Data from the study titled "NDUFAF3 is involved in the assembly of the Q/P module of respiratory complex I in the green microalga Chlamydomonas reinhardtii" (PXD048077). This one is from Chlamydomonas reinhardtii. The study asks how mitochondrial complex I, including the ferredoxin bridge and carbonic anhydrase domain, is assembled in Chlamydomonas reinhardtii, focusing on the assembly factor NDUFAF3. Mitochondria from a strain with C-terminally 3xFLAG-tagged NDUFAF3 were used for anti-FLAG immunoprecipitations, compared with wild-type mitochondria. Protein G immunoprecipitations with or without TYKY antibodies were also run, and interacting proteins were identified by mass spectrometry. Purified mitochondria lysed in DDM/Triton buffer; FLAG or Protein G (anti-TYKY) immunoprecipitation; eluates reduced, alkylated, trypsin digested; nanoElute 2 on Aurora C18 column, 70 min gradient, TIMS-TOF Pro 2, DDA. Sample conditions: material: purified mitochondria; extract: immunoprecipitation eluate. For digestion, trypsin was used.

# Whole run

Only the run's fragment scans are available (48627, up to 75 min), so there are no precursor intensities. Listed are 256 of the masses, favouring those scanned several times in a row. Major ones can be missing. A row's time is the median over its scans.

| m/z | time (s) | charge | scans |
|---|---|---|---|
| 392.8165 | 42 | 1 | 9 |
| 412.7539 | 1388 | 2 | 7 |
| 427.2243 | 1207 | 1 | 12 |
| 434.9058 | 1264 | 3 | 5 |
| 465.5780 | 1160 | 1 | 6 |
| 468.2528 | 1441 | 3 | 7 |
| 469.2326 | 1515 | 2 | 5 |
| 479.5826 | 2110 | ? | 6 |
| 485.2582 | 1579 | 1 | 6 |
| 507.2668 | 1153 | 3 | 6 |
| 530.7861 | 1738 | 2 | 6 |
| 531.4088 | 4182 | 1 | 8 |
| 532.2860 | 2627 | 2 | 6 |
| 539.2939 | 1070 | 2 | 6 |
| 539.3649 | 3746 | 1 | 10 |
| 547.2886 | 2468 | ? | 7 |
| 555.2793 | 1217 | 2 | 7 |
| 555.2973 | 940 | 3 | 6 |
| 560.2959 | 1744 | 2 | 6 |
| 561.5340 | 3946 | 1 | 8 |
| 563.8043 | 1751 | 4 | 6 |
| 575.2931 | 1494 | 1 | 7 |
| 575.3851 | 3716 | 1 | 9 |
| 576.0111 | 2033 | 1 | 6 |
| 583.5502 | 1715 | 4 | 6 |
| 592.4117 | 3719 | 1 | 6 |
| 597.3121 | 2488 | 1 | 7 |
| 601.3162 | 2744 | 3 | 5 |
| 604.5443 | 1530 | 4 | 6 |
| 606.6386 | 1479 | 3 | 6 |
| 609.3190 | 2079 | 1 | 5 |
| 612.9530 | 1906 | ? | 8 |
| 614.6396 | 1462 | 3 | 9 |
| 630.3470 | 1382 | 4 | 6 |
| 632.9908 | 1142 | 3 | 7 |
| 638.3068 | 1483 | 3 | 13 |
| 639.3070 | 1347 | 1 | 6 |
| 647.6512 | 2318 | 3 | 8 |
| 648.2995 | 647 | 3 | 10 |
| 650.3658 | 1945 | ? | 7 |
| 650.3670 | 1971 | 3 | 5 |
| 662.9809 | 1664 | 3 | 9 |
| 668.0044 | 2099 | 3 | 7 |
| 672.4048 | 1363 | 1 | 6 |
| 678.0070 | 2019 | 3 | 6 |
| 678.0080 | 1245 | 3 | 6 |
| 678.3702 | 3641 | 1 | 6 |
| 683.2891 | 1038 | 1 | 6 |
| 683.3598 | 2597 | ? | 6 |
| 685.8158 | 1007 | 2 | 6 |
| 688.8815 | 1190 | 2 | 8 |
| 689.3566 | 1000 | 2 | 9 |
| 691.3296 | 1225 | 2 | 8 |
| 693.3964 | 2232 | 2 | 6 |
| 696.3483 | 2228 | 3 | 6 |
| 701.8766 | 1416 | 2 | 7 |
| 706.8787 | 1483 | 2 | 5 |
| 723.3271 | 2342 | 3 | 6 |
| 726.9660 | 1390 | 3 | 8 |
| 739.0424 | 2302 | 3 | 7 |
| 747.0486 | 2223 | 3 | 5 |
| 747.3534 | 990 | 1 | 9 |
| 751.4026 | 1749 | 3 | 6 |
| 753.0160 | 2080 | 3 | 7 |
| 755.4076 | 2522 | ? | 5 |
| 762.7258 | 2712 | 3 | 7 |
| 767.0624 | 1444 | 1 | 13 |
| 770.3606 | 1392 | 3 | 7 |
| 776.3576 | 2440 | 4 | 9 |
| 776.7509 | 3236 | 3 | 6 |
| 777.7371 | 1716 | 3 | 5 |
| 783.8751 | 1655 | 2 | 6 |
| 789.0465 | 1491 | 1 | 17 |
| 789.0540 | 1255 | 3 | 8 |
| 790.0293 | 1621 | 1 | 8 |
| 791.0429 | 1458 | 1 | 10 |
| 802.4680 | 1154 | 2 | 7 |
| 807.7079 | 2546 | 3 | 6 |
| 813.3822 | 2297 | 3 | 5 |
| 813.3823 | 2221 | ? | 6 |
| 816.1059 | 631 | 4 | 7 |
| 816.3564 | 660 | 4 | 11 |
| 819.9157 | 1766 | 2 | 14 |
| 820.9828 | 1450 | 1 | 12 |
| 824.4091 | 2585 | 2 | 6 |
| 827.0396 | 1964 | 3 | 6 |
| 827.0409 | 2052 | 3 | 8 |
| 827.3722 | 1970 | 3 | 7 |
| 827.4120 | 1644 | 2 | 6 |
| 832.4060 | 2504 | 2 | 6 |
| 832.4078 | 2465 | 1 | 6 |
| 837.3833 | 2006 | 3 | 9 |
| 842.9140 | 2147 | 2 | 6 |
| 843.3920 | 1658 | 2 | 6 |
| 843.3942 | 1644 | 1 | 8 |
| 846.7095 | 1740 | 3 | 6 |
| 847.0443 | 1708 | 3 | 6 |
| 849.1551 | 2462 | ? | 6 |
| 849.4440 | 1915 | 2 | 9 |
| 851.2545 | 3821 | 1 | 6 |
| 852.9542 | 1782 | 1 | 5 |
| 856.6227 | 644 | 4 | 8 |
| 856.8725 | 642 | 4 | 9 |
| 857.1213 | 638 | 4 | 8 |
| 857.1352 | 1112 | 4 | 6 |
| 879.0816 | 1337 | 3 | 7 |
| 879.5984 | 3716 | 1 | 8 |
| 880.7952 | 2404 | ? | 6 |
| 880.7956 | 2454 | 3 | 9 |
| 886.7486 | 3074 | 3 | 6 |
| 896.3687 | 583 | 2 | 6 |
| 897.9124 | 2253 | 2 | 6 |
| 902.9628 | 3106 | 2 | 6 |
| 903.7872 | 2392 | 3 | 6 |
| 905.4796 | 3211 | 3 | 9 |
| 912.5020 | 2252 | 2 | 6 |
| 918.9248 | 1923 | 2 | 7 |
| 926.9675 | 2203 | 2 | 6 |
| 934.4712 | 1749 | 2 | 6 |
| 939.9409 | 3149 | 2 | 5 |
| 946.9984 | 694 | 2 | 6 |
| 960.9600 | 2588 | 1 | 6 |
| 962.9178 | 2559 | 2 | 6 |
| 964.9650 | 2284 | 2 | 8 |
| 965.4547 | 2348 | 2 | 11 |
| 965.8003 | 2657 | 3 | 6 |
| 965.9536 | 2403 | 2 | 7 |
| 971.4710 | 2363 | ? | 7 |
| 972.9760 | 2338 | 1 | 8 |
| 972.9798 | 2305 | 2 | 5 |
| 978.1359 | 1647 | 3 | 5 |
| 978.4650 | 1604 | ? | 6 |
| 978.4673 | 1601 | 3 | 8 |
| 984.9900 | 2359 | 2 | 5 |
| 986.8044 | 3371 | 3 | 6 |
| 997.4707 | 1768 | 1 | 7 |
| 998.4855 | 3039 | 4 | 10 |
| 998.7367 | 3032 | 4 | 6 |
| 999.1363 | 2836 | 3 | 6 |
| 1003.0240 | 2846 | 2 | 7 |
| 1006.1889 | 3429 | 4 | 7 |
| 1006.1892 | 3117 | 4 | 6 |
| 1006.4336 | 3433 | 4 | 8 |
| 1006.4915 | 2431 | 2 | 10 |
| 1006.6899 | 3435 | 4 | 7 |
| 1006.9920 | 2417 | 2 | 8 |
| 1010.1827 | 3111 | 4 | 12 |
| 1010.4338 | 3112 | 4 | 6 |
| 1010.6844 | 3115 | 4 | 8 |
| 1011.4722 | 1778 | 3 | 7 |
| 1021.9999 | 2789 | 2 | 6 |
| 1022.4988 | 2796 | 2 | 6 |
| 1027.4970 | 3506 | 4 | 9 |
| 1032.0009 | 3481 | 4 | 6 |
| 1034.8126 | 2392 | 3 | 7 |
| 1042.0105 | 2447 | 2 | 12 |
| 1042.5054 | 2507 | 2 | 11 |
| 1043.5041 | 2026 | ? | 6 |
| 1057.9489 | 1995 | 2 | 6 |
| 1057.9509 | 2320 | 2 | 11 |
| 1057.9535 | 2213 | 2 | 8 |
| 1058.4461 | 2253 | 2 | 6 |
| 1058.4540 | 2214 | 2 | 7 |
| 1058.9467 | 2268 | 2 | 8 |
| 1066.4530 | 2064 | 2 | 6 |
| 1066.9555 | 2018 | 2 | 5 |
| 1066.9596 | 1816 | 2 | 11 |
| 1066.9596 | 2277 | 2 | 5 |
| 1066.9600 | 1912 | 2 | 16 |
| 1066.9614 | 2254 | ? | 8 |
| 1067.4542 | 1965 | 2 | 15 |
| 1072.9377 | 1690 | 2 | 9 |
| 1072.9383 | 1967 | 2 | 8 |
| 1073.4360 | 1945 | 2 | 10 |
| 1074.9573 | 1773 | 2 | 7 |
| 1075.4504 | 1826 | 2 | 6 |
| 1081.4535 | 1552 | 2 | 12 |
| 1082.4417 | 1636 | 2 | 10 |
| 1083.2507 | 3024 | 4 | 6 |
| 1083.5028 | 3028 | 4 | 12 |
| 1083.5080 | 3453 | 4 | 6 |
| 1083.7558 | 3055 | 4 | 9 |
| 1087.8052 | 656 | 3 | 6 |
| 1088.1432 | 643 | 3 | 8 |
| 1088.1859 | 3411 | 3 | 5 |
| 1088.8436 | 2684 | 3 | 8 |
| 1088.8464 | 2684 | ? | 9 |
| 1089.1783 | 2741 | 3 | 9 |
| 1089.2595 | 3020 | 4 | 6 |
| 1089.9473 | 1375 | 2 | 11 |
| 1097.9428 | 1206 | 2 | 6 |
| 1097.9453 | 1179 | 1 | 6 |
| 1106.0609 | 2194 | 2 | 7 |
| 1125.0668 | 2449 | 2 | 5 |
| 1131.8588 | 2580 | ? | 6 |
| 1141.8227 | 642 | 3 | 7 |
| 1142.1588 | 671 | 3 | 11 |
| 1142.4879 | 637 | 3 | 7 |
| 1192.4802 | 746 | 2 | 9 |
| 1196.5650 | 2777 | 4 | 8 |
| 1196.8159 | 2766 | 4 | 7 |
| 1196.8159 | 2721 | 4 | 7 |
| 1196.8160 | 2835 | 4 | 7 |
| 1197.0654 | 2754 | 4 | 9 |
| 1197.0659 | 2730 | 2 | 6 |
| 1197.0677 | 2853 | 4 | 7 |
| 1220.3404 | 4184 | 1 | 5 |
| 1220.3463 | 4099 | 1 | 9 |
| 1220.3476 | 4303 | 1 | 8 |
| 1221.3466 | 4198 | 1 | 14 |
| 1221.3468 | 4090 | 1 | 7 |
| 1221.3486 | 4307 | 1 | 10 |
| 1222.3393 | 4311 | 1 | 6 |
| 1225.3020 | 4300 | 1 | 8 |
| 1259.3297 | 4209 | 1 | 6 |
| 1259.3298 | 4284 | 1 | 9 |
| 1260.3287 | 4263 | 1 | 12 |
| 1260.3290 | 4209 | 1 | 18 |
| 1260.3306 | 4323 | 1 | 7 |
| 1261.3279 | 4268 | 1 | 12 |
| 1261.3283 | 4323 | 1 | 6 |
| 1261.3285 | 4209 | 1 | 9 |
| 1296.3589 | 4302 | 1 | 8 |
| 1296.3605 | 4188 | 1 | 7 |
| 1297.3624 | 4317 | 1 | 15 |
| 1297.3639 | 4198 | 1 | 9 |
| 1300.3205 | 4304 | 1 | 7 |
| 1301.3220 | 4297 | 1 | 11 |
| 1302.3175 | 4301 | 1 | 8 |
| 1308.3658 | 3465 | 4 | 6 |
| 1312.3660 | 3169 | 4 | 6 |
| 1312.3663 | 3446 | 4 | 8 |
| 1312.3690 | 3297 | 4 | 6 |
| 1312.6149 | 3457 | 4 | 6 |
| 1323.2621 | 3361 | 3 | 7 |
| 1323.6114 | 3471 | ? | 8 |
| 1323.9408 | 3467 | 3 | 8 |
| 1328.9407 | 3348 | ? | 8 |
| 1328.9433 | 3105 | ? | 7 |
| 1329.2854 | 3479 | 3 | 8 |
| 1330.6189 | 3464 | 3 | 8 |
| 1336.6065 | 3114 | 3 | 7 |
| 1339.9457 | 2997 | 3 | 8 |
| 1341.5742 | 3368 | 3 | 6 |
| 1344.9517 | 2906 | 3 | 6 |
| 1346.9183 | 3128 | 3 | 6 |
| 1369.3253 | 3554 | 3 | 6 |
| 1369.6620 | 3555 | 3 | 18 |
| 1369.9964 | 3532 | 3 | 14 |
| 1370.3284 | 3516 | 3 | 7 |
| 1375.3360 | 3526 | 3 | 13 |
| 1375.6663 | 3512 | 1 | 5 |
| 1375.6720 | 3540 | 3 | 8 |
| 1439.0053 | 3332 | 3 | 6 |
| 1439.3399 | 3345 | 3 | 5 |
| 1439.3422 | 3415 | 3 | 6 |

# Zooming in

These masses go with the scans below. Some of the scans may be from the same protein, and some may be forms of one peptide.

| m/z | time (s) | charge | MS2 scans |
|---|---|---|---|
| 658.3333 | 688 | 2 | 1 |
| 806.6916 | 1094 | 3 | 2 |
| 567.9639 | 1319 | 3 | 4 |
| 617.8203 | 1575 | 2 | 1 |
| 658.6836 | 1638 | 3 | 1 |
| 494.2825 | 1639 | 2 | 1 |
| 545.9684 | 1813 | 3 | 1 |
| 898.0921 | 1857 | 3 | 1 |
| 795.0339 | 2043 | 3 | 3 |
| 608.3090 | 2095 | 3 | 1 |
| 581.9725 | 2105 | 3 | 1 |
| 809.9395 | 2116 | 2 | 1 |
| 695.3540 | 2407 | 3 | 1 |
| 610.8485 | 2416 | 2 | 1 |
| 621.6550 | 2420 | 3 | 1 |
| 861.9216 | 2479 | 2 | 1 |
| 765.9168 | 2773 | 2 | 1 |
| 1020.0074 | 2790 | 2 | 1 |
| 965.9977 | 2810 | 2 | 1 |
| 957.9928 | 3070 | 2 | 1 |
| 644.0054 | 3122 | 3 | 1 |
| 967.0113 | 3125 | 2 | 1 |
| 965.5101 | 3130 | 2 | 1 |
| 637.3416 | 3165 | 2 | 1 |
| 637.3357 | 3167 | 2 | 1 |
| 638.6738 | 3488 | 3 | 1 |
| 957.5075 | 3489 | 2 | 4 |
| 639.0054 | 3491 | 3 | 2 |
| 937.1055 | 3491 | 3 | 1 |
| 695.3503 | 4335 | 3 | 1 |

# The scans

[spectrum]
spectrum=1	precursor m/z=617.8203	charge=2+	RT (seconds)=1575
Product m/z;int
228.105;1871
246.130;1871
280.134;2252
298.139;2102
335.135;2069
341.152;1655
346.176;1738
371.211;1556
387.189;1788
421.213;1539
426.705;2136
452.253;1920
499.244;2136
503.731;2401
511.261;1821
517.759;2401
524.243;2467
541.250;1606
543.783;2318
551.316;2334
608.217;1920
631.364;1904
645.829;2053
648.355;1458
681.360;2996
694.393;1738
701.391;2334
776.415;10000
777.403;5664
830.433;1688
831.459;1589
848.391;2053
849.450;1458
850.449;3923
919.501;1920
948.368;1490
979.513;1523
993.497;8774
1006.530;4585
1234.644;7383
Candidates, best first:
  EVSAAPEVSAFK	99%
From: MIR domain-containing protein (CHLRE_16g665450v5, A0A2K3CTW4)
Peak annotations: 452.253 -> y4+; 551.316 -> y5+; 777.403 -> y7+; 919.501 -> y9+; 1006.530 -> y10+; 387.189 -> b4+; 830.433 -> y8-H2O+; 298.139 -> b3-H2O+; 1234.644 -> prec+

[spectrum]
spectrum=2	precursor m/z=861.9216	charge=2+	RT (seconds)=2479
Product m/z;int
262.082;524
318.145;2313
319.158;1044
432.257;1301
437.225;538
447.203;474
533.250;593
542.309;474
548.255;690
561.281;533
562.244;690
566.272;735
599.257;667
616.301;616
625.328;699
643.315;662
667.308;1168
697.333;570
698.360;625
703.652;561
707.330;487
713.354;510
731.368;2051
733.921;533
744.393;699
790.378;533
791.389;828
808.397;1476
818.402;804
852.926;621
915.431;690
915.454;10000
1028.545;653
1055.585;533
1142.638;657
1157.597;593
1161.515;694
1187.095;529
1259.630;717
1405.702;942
Candidates, best first:
  M[+15.9949]GLFTELPSPSDVSAR	90%
From: ethanolamine-phosphate cytidylyltransferase (ECT, Q84JV7)
Peak annotations: 432.257 -> y4+; 731.368 -> y7+; 818.402 -> y8+; 915.454 -> y9+; 1028.545 -> y10+; 1157.597 -> y11+; 1405.702 -> y13+; 318.145 -> b3+; 566.272 -> b5+; 808.397 -> b7+; 616.301 -> y6-H2O+; 713.354 -> y7-H2O+; 447.203 -> b4-H2O+; 548.255 -> b5-H2O+; 744.393 -> b7-CH4SO+; 790.378 -> b7-H2O+; 852.926 -> prec-H2O++

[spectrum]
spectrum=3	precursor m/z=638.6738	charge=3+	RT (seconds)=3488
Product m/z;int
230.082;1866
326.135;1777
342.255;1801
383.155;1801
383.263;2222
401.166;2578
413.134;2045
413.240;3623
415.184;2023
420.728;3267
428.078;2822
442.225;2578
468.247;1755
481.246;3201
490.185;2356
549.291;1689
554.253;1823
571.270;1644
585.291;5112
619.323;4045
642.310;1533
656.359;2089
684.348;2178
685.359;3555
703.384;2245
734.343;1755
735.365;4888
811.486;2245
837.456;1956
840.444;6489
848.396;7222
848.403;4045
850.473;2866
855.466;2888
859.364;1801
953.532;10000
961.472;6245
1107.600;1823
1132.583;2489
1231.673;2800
Candidates, best first:
  AVGDELVVGLINDAEIMR	90%
From: ethanolamine-phosphate cytidylyltransferase (ECT, Q84JV7)
Peak annotations: 619.323 -> y5+; 734.343 -> y6+; 848.396 -> y7+; 961.472 -> y8+; 481.246 -> y8++; 585.291 -> b6+; 684.348 -> b7+; 840.444 -> b9+; 953.532 -> b10+; 656.359 -> y12-H2O++; 383.263 -> internal VGLI; 401.166 -> internal VGDE; 415.184 -> internal GDEL

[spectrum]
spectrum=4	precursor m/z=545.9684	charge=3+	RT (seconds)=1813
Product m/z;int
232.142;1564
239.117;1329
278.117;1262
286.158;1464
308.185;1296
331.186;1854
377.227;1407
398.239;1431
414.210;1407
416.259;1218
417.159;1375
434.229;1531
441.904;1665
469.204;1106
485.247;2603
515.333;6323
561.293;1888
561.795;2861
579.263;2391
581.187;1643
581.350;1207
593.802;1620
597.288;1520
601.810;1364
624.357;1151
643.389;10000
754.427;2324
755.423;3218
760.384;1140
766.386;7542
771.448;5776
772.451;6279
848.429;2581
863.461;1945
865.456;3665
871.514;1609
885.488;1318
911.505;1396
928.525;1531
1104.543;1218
Candidates, best first:
  QQNPQLGVQQVLQR	90%
From: Large ribosomal subunit protein mL43 (CHLREDRAFT_182279, A0ABF7PHG7)
Peak annotations: 416.259 -> y3+; 515.333 -> y4+; 643.389 -> y5+; 771.448 -> y6+; 754.427 -> y13++; 766.386 -> b7+; 865.456 -> b8+; 239.117 -> b2-H2O+; 848.429 -> b8-NH3+; 1104.543 -> b10-NH3+; 398.239 -> internal QLGV

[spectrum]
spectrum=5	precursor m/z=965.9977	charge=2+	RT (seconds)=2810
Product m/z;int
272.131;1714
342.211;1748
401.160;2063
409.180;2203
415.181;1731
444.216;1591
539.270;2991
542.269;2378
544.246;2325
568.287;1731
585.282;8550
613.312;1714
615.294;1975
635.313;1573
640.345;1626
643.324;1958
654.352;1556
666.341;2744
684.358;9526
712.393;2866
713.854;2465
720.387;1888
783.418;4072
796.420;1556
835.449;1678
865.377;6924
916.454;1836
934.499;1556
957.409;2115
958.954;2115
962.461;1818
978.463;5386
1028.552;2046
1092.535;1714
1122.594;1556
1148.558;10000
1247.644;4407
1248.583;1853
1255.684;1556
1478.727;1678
Compared with scan 3, the neutral mass is about 16.98 Da heavier. Shared peaks include scan 3's b6+ and b7+. Moved by the same mass: scan 3's y7+ to 865.377, y8+ to 978.463.
Candidates, best first:
  AVGDELVVGLIN[+0.9840]DAEIM[+15.9949]R	85%
  another sequence or form	15%
From: ethanolamine-phosphate cytidylyltransferase (ECT, Q84JV7)
Peak annotations: 635.313 -> y5+; 865.377 -> y7+; 978.463 -> y8+; 1148.558 -> y10+; 1247.644 -> y11+; 585.282 -> b6+; 684.358 -> b7+; 783.418 -> b8+; 666.341 -> b7-H2O+; 1478.727 -> b15-H2O+; 415.181 -> internal GDEL

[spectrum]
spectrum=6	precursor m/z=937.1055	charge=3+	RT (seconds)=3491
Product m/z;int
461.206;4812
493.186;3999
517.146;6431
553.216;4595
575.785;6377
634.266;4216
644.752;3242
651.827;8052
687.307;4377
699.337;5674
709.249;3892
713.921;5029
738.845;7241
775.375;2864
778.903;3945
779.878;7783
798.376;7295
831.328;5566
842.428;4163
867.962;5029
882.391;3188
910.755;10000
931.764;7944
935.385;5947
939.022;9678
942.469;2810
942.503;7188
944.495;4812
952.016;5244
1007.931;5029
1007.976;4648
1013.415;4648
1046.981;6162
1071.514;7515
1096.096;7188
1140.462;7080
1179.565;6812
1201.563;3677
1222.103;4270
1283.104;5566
Candidates, best first:
  MISEIDKDGSGTIDFEEFLTMMTAK	60%
  another sequence or form	40%
From: Caltractin (P05434), if the peptide is right
Peak annotations: 942.469 -> y8+; 1071.514 -> y9+; 1283.104 -> y23++; 461.206 -> b4+; 1007.931 -> b18++

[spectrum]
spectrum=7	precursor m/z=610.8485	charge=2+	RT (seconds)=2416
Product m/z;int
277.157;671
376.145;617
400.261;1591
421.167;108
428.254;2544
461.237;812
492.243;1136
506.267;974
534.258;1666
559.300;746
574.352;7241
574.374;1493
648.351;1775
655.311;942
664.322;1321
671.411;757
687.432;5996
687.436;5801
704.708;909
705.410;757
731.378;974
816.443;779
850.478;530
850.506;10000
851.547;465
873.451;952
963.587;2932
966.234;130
Candidates, best first:
  AGELYITNVLK	90%
From: Lipoyl synthase, mitochondrial (CHLRE_08g359700v5, A0A2K3DGD3)
Peak annotations: 574.352 -> y5+; 687.436 -> y6+; 850.506 -> y7+; 963.587 -> y8+; 534.258 -> b5+; 277.157 -> internal LY; 492.243 -> internal YITN

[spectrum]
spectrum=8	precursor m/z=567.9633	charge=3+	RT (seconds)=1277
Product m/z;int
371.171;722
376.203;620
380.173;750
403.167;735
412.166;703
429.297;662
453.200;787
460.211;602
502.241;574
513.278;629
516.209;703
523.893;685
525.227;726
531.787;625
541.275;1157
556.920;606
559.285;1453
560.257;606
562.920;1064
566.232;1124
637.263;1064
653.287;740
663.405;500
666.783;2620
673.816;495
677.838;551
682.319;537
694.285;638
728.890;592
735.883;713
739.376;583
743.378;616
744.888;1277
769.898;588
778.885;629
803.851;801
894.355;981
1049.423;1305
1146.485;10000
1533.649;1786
Candidates, best first:
  VNHFINADEPHPLAK	60%
  another sequence or form	40%
From: ethanolamine-phosphate cytidylyltransferase (ECT, Q84JV7), if the peptide is right
Peak annotations: 744.888 -> y13++; 735.883 -> y13-H2O++; 560.257 -> b10-H2O++
Probable second peptide in the scan: VATTWPPEEGAADSHH, 3+, precursor 568.93. Ions: 559.285 -> b5+; 566.232 -> y5+; 1049.423 -> y10+; 1146.485 -> y11+

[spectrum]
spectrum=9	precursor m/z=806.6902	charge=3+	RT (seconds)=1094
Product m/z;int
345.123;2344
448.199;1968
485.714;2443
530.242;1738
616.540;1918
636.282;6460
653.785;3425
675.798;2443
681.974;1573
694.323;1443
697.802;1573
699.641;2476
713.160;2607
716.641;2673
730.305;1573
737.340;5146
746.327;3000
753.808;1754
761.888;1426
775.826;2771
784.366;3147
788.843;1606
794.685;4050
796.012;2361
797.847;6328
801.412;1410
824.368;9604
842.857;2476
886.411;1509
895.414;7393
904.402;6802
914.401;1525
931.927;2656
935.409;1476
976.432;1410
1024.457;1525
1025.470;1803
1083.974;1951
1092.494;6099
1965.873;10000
Candidates, best first:
  SFSMGTPREESNAEASTSDASTR	90%
From: ethanolamine-phosphate cytidylyltransferase (ECT, Q84JV7)
Peak annotations: 737.340 -> y7+; 824.368 -> y8+; 895.414 -> y9+; 1024.457 -> y10+; 904.402 -> y17++; 1965.873 -> y19+; 699.641 -> y20+++; 1092.494 -> y21++; 697.802 -> b13++; 797.847 -> b15++; 935.409 -> b18++; 1083.974 -> y21-NH3++; 976.432 -> b9-NH3+; 653.785 -> b12-NH3++; 753.808 -> b14-NH3++; 788.843 -> b15-H2O++

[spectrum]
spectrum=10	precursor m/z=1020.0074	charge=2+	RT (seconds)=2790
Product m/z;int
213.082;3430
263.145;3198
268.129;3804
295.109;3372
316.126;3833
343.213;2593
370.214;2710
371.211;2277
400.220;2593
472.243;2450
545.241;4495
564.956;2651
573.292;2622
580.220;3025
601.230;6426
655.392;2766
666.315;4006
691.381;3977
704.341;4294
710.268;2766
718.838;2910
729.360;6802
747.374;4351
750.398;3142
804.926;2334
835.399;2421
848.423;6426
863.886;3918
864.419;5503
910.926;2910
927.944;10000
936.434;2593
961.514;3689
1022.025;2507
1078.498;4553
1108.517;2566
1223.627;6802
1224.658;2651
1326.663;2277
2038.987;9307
Candidates, best first:
  LAQGPDFSDFLTGSEVVEK	90%
From: Lipoyl synthase, mitochondrial (CHLRE_08g359700v5, A0A2K3DGD3)
Peak annotations: 747.374 -> y7+; 848.423 -> y8+; 961.514 -> y9+; 1223.627 -> y11+; 835.399 -> y15++; 927.944 -> y17++; 370.214 -> b4+; 729.360 -> b7+; 1078.498 -> b10+

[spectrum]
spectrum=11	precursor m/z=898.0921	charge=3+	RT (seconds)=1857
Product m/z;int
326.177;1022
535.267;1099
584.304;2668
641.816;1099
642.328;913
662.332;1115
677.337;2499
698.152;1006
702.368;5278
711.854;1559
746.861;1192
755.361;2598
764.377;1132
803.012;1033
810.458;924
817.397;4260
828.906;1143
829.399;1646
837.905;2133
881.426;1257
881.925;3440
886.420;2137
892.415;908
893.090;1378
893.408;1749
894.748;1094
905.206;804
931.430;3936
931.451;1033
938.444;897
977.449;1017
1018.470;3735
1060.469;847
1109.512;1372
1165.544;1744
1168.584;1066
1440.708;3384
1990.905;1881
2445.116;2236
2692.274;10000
Candidates, best first:
  LDGTARPVEEVDASSFSNDPEDLTK	90%
From: MIR domain-containing protein (CHLRE_16g665450v5, A0A2K3CTW4)
Peak annotations: 702.368 -> y6+; 817.397 -> y7+; 931.430 -> y8+; 1018.470 -> y9+; 1165.544 -> y10+; 810.458 -> b8+; 584.304 -> b11++; 641.816 -> b12++; 677.337 -> b13++; 1440.708 -> b14+; 764.377 -> b15++; 837.905 -> b16++; 881.426 -> b17++; 938.444 -> b18++; 1990.905 -> b19+; 2445.116 -> b23+; 1109.512 -> y20-NH3++; 711.854 -> b14-H2O++; 755.361 -> b15-H2O++; 828.906 -> b16-H2O++; 829.399 -> b16-NH3++; 892.415 -> prec-NH3+++; 2692.274 -> prec+

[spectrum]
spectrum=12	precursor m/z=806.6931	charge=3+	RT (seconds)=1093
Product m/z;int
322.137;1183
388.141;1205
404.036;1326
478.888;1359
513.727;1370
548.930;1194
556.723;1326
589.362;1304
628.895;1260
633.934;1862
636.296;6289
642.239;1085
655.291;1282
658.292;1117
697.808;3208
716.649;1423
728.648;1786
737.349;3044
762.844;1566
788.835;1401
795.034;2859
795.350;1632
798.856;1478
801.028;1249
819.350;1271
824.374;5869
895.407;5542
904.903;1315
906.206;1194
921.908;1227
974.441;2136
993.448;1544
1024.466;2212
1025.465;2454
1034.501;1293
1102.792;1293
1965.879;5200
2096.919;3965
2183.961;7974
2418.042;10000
Same precursor as scan 9 and at about the same time. Shared peaks include that scan's b13++, y7+, y8+, y9+, y10+ and y19+.
Candidates, best first:
  SFSMGTPREESNAEASTSDASTR	90%
From: ethanolamine-phosphate cytidylyltransferase (ECT, Q84JV7)
Peak annotations: 636.296 -> y6+; 737.349 -> y7+; 824.374 -> y8+; 895.407 -> y9+; 1024.466 -> y10+; 1965.879 -> y19+; 2096.919 -> y20+; 2183.961 -> y21+; 322.137 -> b3+; 993.448 -> b9+; 697.808 -> b13++; 974.441 -> y19-H2O++; 788.835 -> b15-H2O++; 2418.042 -> prec+; 1025.465 -> y10+ 13C

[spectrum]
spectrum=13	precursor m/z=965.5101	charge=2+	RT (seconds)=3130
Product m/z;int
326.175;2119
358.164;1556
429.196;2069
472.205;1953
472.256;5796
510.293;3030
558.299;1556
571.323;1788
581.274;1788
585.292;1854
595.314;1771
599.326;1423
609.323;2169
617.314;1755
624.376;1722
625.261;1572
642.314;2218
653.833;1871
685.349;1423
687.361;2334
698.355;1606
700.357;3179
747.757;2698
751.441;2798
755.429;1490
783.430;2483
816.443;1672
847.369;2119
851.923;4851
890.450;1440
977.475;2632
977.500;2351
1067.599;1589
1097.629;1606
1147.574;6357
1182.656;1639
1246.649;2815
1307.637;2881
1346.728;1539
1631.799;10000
Against scan 5, the neutral mass is about 0.98 Da lighter. The peaks in common include that scan's b6+ and b8+. Shifted by that mass: that scan's y8+ to 977.475, y10+ to 1147.574, y11+ to 1246.649.
Candidates, best first:
  AVGDELVVGLINDAEIM[+15.9949]R	90%
From: ethanolamine-phosphate cytidylyltransferase (ECT, Q84JV7)
Peak annotations: 977.475 -> y8+; 1147.574 -> y10+; 1246.649 -> y11+; 851.923 -> y15++; 472.205 -> b5+; 585.292 -> b6+; 783.430 -> b8+; 571.323 -> y5-CH4SO+; 617.314 -> y5-H2O+; 847.369 -> y7-NH3+; 1182.656 -> y11-CH4SO+; 755.429 -> a8+; 358.164 -> internal DEL; 429.196 -> internal DAEI

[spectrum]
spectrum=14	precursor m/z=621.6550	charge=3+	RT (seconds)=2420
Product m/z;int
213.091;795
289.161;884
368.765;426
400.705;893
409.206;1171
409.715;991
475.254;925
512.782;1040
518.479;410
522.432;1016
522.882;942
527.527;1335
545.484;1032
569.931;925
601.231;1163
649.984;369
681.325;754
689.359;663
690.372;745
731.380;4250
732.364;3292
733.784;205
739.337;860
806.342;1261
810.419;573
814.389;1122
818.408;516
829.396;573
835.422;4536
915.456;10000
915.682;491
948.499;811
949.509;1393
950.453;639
Against scan 2, the neutral mass is about 140.11 Da heavier. The peaks in common include that scan's y7+, y8+ and y9+. Moved by the same mass: that scan's b7+ to 948.499 (b8+ here).
Candidates, best first:
  RMGLFTELPSPSDVSAR	90%
From: ethanolamine-phosphate cytidylyltransferase (ECT, Q84JV7)
Peak annotations: 731.380 -> y7+; 818.408 -> y8+; 409.715 -> y8++; 915.456 -> y9+; 835.422 -> b7+; 948.499 -> b8+; 400.705 -> y8-H2O++; 689.359 -> b6-NH3+; 409.206 -> b7-H2O++

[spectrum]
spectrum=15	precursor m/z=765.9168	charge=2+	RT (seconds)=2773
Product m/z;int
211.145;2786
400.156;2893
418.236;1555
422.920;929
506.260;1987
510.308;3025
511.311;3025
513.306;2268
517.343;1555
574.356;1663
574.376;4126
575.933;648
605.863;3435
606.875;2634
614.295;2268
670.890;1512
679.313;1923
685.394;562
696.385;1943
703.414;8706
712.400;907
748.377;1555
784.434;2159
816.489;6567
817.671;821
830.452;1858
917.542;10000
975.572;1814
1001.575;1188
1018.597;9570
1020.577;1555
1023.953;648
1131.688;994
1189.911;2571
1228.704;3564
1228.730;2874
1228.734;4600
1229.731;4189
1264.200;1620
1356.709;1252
Candidates, best first:
  [+42.0106]-MEPLTTLEGLKTR	99%
From: MIR domain-containing protein (CHLRE_16g665450v5, A0A2K3CTW4)
Peak annotations: 517.343 -> y4+; 574.376 -> y5+; 703.414 -> y6+; 816.489 -> y7+; 917.542 -> y8+; 1018.597 -> y9+; 1131.688 -> y10+; 1228.730 -> y11+; 400.156 -> b3+; 614.295 -> b5+; 1356.709 -> b12+; 685.394 -> y6-H2O+; 1001.575 -> y9-NH3+; 605.863 -> y11-H2O++; 670.890 -> y12-NH3++; 211.145 -> internal PL; 1229.731 -> y11+ 13C

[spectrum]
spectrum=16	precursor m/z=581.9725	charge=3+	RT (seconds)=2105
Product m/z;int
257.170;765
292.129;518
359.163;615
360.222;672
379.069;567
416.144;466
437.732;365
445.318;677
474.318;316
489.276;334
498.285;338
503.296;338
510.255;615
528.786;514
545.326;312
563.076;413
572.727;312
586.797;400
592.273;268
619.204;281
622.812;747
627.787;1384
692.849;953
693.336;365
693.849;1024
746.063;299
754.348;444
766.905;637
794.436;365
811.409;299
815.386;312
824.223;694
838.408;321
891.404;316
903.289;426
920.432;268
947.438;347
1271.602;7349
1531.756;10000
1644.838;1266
Candidates, best first:
  VLFLPADDNRDAELR	90%
From: MIR domain-containing protein (CHLRE_16g665450v5, A0A2K3CTW4)
Peak annotations: 1271.602 -> y11+; 692.849 -> y12++; 1531.756 -> y13+; 1644.838 -> y14+; 627.787 -> y11-NH3++; 416.144 -> internal ADDN

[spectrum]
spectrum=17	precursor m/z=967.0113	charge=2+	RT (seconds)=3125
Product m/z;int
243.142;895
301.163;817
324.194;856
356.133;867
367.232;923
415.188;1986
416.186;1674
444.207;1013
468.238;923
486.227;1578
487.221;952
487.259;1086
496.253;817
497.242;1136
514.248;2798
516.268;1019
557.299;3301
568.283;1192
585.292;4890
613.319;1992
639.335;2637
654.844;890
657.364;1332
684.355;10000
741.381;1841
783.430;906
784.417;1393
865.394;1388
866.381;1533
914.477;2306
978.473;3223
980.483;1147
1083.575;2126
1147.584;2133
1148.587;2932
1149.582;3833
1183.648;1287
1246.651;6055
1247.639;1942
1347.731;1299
Candidates, best first:
  AVGDELVVGLINDAEIM[+15.9949]R selected as M+3	25%
  another sequence or form	75%
From: ethanolamine-phosphate cytidylyltransferase (ECT, Q84JV7), if the peptide is right
Peak annotations: 1147.584 -> y10+; 1246.651 -> y11+; 585.292 -> b6+; 684.355 -> b7+; 783.430 -> b8+; 557.299 -> a6+; 415.188 -> internal GDEL; 1148.587 -> y10+ 13C; 1149.582 -> y10+ 13C2

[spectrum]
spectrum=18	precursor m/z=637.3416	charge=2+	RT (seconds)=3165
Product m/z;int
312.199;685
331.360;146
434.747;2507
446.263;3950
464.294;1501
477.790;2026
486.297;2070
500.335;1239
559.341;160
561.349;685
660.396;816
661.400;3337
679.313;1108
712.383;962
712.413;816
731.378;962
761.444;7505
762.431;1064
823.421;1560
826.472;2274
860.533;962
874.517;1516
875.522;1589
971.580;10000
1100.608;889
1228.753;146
Compared with scan 15, the neutral mass is about 257.15 Da lighter. Moved by the same mass: that scan's y6+ to 446.263 (y4+ here), y7+ to 559.341 (y5+ here), y8+ to 660.396 (y6+ here), y9+ to 761.444 (y7+ here), y11+ to 971.580 (y9+ here).
Candidates, best first:
  [+42.0106]-MEPLTTLEGLK	99%
From: MIR domain-containing protein (CHLRE_16g665450v5, A0A2K3CTW4)
Peak annotations: 446.263 -> y4+; 559.341 -> y5+; 660.396 -> y6+; 761.444 -> y7+; 874.517 -> y8+; 971.580 -> y9+; 486.297 -> y9++; 1100.608 -> y10+; 875.522 -> y8+ 13C

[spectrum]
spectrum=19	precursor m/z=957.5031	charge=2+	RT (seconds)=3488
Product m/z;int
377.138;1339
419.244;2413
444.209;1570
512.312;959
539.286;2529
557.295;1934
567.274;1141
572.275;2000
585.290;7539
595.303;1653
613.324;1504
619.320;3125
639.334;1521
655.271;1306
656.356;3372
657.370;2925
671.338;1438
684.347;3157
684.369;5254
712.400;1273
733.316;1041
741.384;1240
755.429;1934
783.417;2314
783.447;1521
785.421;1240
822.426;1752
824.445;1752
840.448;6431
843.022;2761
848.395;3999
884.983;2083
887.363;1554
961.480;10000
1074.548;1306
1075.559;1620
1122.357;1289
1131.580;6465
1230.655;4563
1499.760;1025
Same neutral mass as scan 3, at another charge and at about the same time. The peaks in common include scan 3's b6+, b7+, b9+, y5+, y7+ and y8+.
Candidates, best first:
  AVGDELVVGLINDAEIMR	90%
From: ethanolamine-phosphate cytidylyltransferase (ECT, Q84JV7)
Peak annotations: 419.244 -> y3+; 619.320 -> y5+; 848.395 -> y7+; 961.480 -> y8+; 1074.548 -> y9+; 1131.580 -> y10+; 1230.655 -> y11+; 585.290 -> b6+; 684.347 -> b7+; 783.417 -> b8+; 840.448 -> b9+; 557.295 -> y10-H2O++; 656.356 -> y12-H2O++; 567.274 -> b6-H2O+; 822.426 -> b9-H2O+; 755.429 -> a8+; 1075.559 -> y9+ 13C

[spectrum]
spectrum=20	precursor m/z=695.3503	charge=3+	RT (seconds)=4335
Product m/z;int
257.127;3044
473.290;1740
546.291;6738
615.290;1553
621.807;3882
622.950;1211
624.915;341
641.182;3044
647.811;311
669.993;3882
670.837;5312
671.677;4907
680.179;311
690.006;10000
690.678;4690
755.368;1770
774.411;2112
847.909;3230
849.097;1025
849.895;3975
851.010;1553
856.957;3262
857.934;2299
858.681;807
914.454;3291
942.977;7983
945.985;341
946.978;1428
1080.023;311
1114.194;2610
Candidates, best first:
  AQGDFLLVGLHTDEDVQAR	60%
  another sequence or form	40%
From: ethanolamine-phosphate cytidylyltransferase (ECT, Q84JV7), if the peptide is right
Peak annotations: 473.290 -> y4+; 856.957 -> y15++; 914.454 -> y16++; 942.977 -> y17++; 671.677 -> y18+++; 257.127 -> b3+; 774.411 -> y14-H2O++; 615.290 -> b6-NH3+; 946.978 -> b18-NH3++

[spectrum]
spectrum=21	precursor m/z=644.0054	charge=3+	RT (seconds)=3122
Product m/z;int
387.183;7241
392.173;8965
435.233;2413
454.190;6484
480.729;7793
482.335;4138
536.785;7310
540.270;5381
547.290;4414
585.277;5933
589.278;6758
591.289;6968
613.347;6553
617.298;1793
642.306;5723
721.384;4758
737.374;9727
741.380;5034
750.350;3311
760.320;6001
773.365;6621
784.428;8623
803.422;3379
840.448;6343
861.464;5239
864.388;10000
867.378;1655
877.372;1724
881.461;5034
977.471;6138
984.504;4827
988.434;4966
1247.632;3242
Relative to scan 5, the neutral mass is about 0.99 Da lighter. Recurring here: that scan's b6+. Shifted by that mass: scan 5's y7+ to 864.388, y8+ to 977.471.
Candidates, best first:
  AVGDELVVGLINDAEIM[+15.9949]R	90%
From: ethanolamine-phosphate cytidylyltransferase (ECT, Q84JV7)
Peak annotations: 435.233 -> y3+; 750.350 -> y6+; 864.388 -> y7+; 977.471 -> y8+; 585.277 -> b6+; 840.448 -> b9+; 617.298 -> y5-H2O+; 480.729 -> y8-NH3++; 536.785 -> y9-H2O++; 721.384 -> y13-NH3++; 454.190 -> b5-H2O+

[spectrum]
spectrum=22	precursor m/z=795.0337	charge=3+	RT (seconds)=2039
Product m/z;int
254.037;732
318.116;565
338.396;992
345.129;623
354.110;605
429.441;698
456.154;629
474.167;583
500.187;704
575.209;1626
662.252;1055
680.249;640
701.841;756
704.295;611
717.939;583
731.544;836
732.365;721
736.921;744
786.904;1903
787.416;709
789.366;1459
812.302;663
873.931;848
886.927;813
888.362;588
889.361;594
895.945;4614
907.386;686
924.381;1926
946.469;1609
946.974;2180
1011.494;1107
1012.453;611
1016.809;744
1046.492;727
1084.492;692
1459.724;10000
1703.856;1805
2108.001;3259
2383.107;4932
Candidates, best first:
  GSMSETSMLGPVEEERYEVPR	90%
From: ethanolamine-phosphate cytidylyltransferase (ECT, Q84JV7)
Peak annotations: 701.841 -> y11++; 1459.724 -> y12+; 786.904 -> y13++; 1703.856 -> y14+; 895.945 -> y15++; 946.469 -> y16++; 2108.001 -> y18+; 680.249 -> b7+; 924.381 -> b9+; 886.927 -> y15-H2O++; 345.129 -> b4-H2O+; 474.167 -> b5-H2O+; 575.209 -> b6-H2O+; 662.252 -> b7-H2O+; 789.366 -> prec-NH3+++; 2383.107 -> prec+; 946.974 -> y16++ 13C

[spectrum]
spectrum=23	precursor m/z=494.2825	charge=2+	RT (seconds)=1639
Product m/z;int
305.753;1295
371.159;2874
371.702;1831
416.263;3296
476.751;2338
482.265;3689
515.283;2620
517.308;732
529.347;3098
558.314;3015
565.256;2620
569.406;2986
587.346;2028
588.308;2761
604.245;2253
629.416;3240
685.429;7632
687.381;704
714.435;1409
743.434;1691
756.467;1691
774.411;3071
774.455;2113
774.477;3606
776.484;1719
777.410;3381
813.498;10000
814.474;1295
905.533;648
Candidates, best first:
  SSGAGVLGLAR	99%
From: MIR domain-containing protein (CHLRE_16g665450v5, A0A2K3CTW4)
Peak annotations: 416.263 -> y4+; 529.347 -> y5+; 685.429 -> y7+; 756.467 -> y8+; 813.498 -> y9+

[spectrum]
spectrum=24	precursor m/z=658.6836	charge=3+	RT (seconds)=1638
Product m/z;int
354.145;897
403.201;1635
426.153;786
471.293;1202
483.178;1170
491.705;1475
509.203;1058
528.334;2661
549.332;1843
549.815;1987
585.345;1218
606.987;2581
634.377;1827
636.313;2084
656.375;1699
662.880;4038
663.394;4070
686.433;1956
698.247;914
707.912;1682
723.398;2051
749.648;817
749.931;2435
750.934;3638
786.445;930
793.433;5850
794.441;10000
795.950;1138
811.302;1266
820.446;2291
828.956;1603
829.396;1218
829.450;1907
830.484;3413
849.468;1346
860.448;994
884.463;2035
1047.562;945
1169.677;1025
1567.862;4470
Candidates, best first:
  TSEASSSGVAPAVAVDTLRR	90%
From: Lipoyl synthase, mitochondrial (CHLRE_08g359700v5, A0A2K3DGD3)
Peak annotations: 830.484 -> y7+; 549.332 -> y10++; 634.377 -> y12++; 662.880 -> y13++; 749.931 -> y15++; 793.433 -> y16++; 828.956 -> y17++; 528.334 -> y4-NH3+; 1567.862 -> y16-H2O+; 820.446 -> y17-NH3++; 884.463 -> y18-H2O++

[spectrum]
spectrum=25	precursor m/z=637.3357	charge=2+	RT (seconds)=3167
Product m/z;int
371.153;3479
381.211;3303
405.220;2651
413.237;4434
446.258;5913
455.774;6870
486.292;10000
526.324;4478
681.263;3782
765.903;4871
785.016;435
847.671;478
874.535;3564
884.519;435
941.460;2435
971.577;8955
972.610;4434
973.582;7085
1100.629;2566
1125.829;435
The same precursor as scan 18 and at about the same time. Shared peaks include scan 18's y4+, y8+, y9+, y9++ and y10+.
Candidates, best first:
  [+42.0106]-MEPLTTLEGLK	90%
From: MIR domain-containing protein (CHLRE_16g665450v5, A0A2K3CTW4)
Peak annotations: 446.258 -> y4+; 874.535 -> y8+; 971.577 -> y9+; 486.292 -> y9++; 1100.629 -> y10+; 413.237 -> internal PLTT; 526.324 -> internal PLTTL

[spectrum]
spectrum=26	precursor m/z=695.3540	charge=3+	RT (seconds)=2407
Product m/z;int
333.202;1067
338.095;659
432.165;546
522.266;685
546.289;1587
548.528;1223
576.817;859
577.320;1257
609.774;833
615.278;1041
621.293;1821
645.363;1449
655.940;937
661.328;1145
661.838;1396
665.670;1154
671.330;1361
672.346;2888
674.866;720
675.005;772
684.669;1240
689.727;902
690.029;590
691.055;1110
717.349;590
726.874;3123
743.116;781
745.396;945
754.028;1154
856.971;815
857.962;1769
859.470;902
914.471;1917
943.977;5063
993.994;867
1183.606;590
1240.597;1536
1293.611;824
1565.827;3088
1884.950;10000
Candidates, best first:
  AQGDFLLVGLHTDEDVQAR	90%
From: ethanolamine-phosphate cytidylyltransferase (ECT, Q84JV7)
Peak annotations: 717.349 -> y6+; 1240.597 -> y11+; 726.874 -> y13++; 1565.827 -> y14+; 914.471 -> y16++; 1884.950 -> y17+; 745.396 -> b7+; 661.328 -> y12-H2O++; 615.278 -> b6-NH3+

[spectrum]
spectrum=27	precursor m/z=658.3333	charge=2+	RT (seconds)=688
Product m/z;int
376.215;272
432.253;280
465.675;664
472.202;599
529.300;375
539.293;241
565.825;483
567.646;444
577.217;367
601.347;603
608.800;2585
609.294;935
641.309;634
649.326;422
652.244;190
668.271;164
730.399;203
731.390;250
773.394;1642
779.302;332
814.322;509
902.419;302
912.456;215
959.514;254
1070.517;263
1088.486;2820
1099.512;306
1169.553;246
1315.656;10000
Candidates, best first:
  VKGEEAYYTGAK	99%
From: ethanolamine-phosphate cytidylyltransferase (ECT, Q84JV7)
Peak annotations: 376.215 -> y4+; 539.293 -> y5+; 773.394 -> y7+; 902.419 -> y8+; 1088.486 -> y10+; 608.800 -> y11++; 1169.553 -> b11+; 649.326 -> prec-H2O++; 1315.656 -> prec+

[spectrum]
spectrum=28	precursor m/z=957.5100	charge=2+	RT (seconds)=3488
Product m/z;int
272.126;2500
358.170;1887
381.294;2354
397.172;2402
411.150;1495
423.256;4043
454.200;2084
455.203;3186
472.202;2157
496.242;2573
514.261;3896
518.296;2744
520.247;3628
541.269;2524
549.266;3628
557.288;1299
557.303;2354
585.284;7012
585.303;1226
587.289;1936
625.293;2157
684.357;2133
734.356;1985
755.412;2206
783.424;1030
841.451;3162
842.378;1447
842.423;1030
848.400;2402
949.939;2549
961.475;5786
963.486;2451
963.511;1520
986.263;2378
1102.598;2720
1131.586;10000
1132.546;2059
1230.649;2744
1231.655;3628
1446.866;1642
Same neutral mass as scan 3, at another charge and at about the same time. The peaks in common include scan 3's b6+, b7+, y6+, y7+ and y8+.
Candidates, best first:
  AVGDELVVGLINDAEIMR	90%
From: ethanolamine-phosphate cytidylyltransferase (ECT, Q84JV7)
Peak annotations: 734.356 -> y6+; 848.400 -> y7+; 961.475 -> y8+; 1131.586 -> y10+; 1230.649 -> y11+; 472.202 -> b5+; 585.284 -> b6+; 684.357 -> b7+; 783.424 -> b8+; 557.288 -> y10-H2O++; 454.200 -> b5-H2O+; 272.126 -> internal VGD; 1231.655 -> y11+ 13C

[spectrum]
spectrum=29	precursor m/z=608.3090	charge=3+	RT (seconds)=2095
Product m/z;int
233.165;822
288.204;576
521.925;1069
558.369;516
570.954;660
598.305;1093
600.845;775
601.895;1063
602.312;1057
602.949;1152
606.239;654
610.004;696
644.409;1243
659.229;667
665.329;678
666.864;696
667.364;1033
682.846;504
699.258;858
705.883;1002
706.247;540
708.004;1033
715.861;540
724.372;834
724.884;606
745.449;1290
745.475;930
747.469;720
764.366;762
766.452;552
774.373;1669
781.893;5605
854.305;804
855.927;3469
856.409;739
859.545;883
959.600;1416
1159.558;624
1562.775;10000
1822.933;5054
Candidates, best first:
  LFDDDNSGTITIKDLR	99%
From: Caltractin (P05434)
Peak annotations: 288.204 -> y2+; 644.409 -> y5+; 745.449 -> y6+; 959.600 -> y8+; 666.864 -> y12++; 724.372 -> y13++; 1562.775 -> y14+; 781.893 -> y14++; 606.239 -> b5+; 715.861 -> y13-NH3++; 233.165 -> a2+; 602.312 -> prec-H2O+++; 1822.933 -> prec+; 667.364 -> y12++ 13C

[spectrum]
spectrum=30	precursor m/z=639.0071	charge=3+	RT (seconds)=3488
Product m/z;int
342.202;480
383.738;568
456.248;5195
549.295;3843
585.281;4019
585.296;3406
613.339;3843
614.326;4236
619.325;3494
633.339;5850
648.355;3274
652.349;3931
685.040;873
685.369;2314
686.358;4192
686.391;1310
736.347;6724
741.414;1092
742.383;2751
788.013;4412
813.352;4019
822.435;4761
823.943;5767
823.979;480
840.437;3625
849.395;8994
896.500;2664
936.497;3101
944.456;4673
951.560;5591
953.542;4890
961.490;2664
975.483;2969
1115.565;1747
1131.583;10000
Candidates, best first:
  AVGDELVVGLINDAEIMR selected as M+1	80%
  another sequence or form	20%
From: ethanolamine-phosphate cytidylyltransferase (ECT, Q84JV7), if the peptide is right
Peak annotations: 619.325 -> y5+; 961.490 -> y8+; 1131.583 -> y10+; 585.281 -> b6+; 840.437 -> b9+; 953.542 -> b10+; 944.456 -> y8-NH3+; 822.435 -> b9-H2O+; 342.202 -> internal ELV; 456.248 -> internal LIND

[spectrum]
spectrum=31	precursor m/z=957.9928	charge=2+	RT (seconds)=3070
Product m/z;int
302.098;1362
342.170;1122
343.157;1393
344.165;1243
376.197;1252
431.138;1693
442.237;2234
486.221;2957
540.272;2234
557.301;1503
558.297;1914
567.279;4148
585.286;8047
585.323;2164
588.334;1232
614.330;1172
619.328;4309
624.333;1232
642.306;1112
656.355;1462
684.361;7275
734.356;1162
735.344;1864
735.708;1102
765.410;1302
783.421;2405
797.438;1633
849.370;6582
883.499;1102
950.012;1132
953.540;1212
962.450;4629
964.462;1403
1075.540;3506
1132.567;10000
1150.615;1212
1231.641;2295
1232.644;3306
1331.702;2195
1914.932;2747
Compared with scan 28, this peptide measures about 0.97 Da heavier. Recurring here: that scan's b6+, b7+, b8+ and y6+. Shifted by that mass: that scan's y7+ to 849.370, y8+ to 962.450, y10+ to 1132.567, y11+ to 1231.641.
Candidates, best first:
  AVGDELVVGLIN[+0.9840]DAEIMR	95%
From: ethanolamine-phosphate cytidylyltransferase (ECT, Q84JV7)
Peak annotations: 619.328 -> y5+; 734.356 -> y6+; 849.370 -> y7+; 962.450 -> y8+; 1075.540 -> y9+; 1132.567 -> y10+; 1231.641 -> y11+; 343.157 -> b4+; 585.286 -> b6+; 684.361 -> b7+; 783.421 -> b8+; 953.540 -> b10+; 567.279 -> b6-H2O+; 765.410 -> b8-H2O+; 302.098 -> internal GDE; 431.138 -> internal N[+0.9840]DAE; 1232.644 -> y11+ 13C

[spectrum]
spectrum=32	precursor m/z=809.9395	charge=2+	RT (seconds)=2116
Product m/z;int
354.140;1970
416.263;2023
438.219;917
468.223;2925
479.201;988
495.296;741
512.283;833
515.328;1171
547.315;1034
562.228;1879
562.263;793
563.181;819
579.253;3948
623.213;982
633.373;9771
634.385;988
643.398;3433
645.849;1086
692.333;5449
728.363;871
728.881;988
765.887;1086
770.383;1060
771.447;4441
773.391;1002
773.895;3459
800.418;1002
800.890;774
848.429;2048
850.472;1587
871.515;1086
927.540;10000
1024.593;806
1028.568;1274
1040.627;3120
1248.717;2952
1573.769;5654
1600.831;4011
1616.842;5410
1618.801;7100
Compared with scan 4, the neutral mass is about 17.02 Da lighter. Recurring here: scan 4's y3+, y4+, y5+ and y6+. Shifted by that mass: that scan's b8+ to 848.429.
Candidates, best first:
  [-17.0265]-QQNPQLGVQQVLQR	99%
From: Large ribosomal subunit protein mL43 (CHLREDRAFT_182279, A0ABF7PHG7)
Peak annotations: 416.263 -> y3+; 515.328 -> y4+; 643.398 -> y5+; 771.447 -> y6+; 927.540 -> y8+; 1040.627 -> y9+; 633.373 -> y11++; 354.140 -> b3+; 579.253 -> b5+; 692.333 -> b6+; 848.429 -> b8+; 1248.717 -> y11-NH3+; 562.228 -> b5-NH3+; 468.223 -> internal QNPQ; 495.296 -> internal PQLGV

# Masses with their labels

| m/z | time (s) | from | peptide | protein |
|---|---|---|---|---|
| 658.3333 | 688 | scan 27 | VKGEEAYYTGAK | ECT |
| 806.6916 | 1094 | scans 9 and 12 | SFSMGTPREESNAEASTSDASTR | ECT |
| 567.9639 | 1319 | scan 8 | VNHFINADEPHPLAK (uncertain) | ECT, if the peptide is right |
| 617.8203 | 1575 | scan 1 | EVSAAPEVSAFK | MIR domain-containing protein (A0A2K3CTW4) |
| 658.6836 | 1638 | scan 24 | TSEASSSGVAPAVAVDTLRR | Lipoyl synthase, mitochondrial (A0A2K3DGD3) |
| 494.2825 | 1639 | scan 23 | SSGAGVLGLAR | MIR domain-containing protein (A0A2K3CTW4) |
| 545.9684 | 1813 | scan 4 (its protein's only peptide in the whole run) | QQNPQLGVQQVLQR | Large ribosomal subunit protein mL43 (A0ABF7PHG7) (rests on one peptide) |
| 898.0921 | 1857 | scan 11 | LDGTARPVEEVDASSFSNDPEDLTK | MIR domain-containing protein (A0A2K3CTW4) |
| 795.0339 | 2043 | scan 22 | GSMSETSMLGPVEEERYEVPR | ECT |
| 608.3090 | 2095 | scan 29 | LFDDDNSGTITIKDLR | Caltractin (P05434) |
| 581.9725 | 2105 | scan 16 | VLFLPADDNRDAELR | MIR domain-containing protein (A0A2K3CTW4) |
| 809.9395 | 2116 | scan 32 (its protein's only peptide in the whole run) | [-17.0265]-QQNPQLGVQQVLQR | Large ribosomal subunit protein mL43 (A0ABF7PHG7) (rests on one peptide) |
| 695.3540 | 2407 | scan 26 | AQGDFLLVGLHTDEDVQAR | ECT |
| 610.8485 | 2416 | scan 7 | AGELYITNVLK | Lipoyl synthase, mitochondrial (A0A2K3DGD3) |
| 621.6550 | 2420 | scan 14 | RMGLFTELPSPSDVSAR | ECT |
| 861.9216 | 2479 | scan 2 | M[+15.9949]GLFTELPSPSDVSAR | ECT |
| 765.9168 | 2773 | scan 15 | [+42.0106]-MEPLTTLEGLKTR | MIR domain-containing protein (A0A2K3CTW4) |
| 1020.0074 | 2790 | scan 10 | LAQGPDFSDFLTGSEVVEK | Lipoyl synthase, mitochondrial (A0A2K3DGD3) |
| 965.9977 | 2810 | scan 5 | AVGDELVVGLIN[+0.9840]DAEIM[+15.9949]R | ECT |
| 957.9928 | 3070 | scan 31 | AVGDELVVGLIN[+0.9840]DAEIMR | ECT |
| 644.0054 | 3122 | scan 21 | AVGDELVVGLINDAEIM[+15.9949]R | ECT |
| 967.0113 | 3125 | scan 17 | AVGDELVVGLINDAEIM[+15.9949]R selected as M+3 (only a guess) | ECT, if the peptide is right |
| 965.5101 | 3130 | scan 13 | AVGDELVVGLINDAEIM[+15.9949]R | ECT |
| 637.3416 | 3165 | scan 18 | [+42.0106]-MEPLTTLEGLK | MIR domain-containing protein (A0A2K3CTW4) |
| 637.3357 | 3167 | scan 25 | [+42.0106]-MEPLTTLEGLK | MIR domain-containing protein (A0A2K3CTW4) |
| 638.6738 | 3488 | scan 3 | AVGDELVVGLINDAEIMR | ECT |
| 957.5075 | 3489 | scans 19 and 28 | AVGDELVVGLINDAEIMR | ECT |
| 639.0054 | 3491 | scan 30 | AVGDELVVGLINDAEIMR selected as M+1 (uncertain) | ECT, if the peptide is right |
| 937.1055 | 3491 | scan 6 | MISEIDKDGSGTIDFEEFLTMMTAK (uncertain) | Caltractin (P05434), if the peptide is right |
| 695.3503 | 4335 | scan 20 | AQGDFLLVGLHTDEDVQAR (uncertain) | ECT, if the peptide is right |

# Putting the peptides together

- Scans 1, 11, 15, 16, 18, 23 and 25: 6 peptides of MIR domain-containing protein (CHLRE_16g665450v5, A0A2K3CTW4). These scans cover residues 1-13, 273-284, 846-870, 1191-1201 and 1585-1599 of its 3210 residues.
- Scans 2, 3, 5, 9, 12, 13, 14, 19, 21, 22, 26, 27, 28 and 31: 7 peptides of ethanolamine-phosphate cytidylyltransferase (ECT, Q84JV7). These scans cover residues 96-113, 227-249, 300-318, 368-405 and 426-437 of its 443 residues. Scans 8, 17, 20 and 30 may belong here too.
- Scans 7, 10 and 24: 3 peptides of Lipoyl synthase, mitochondrial (CHLRE_08g359700v5, A0A2K3DGD3). These scans cover residues 78-97, 99-117 and 413-423 of its 452 residues.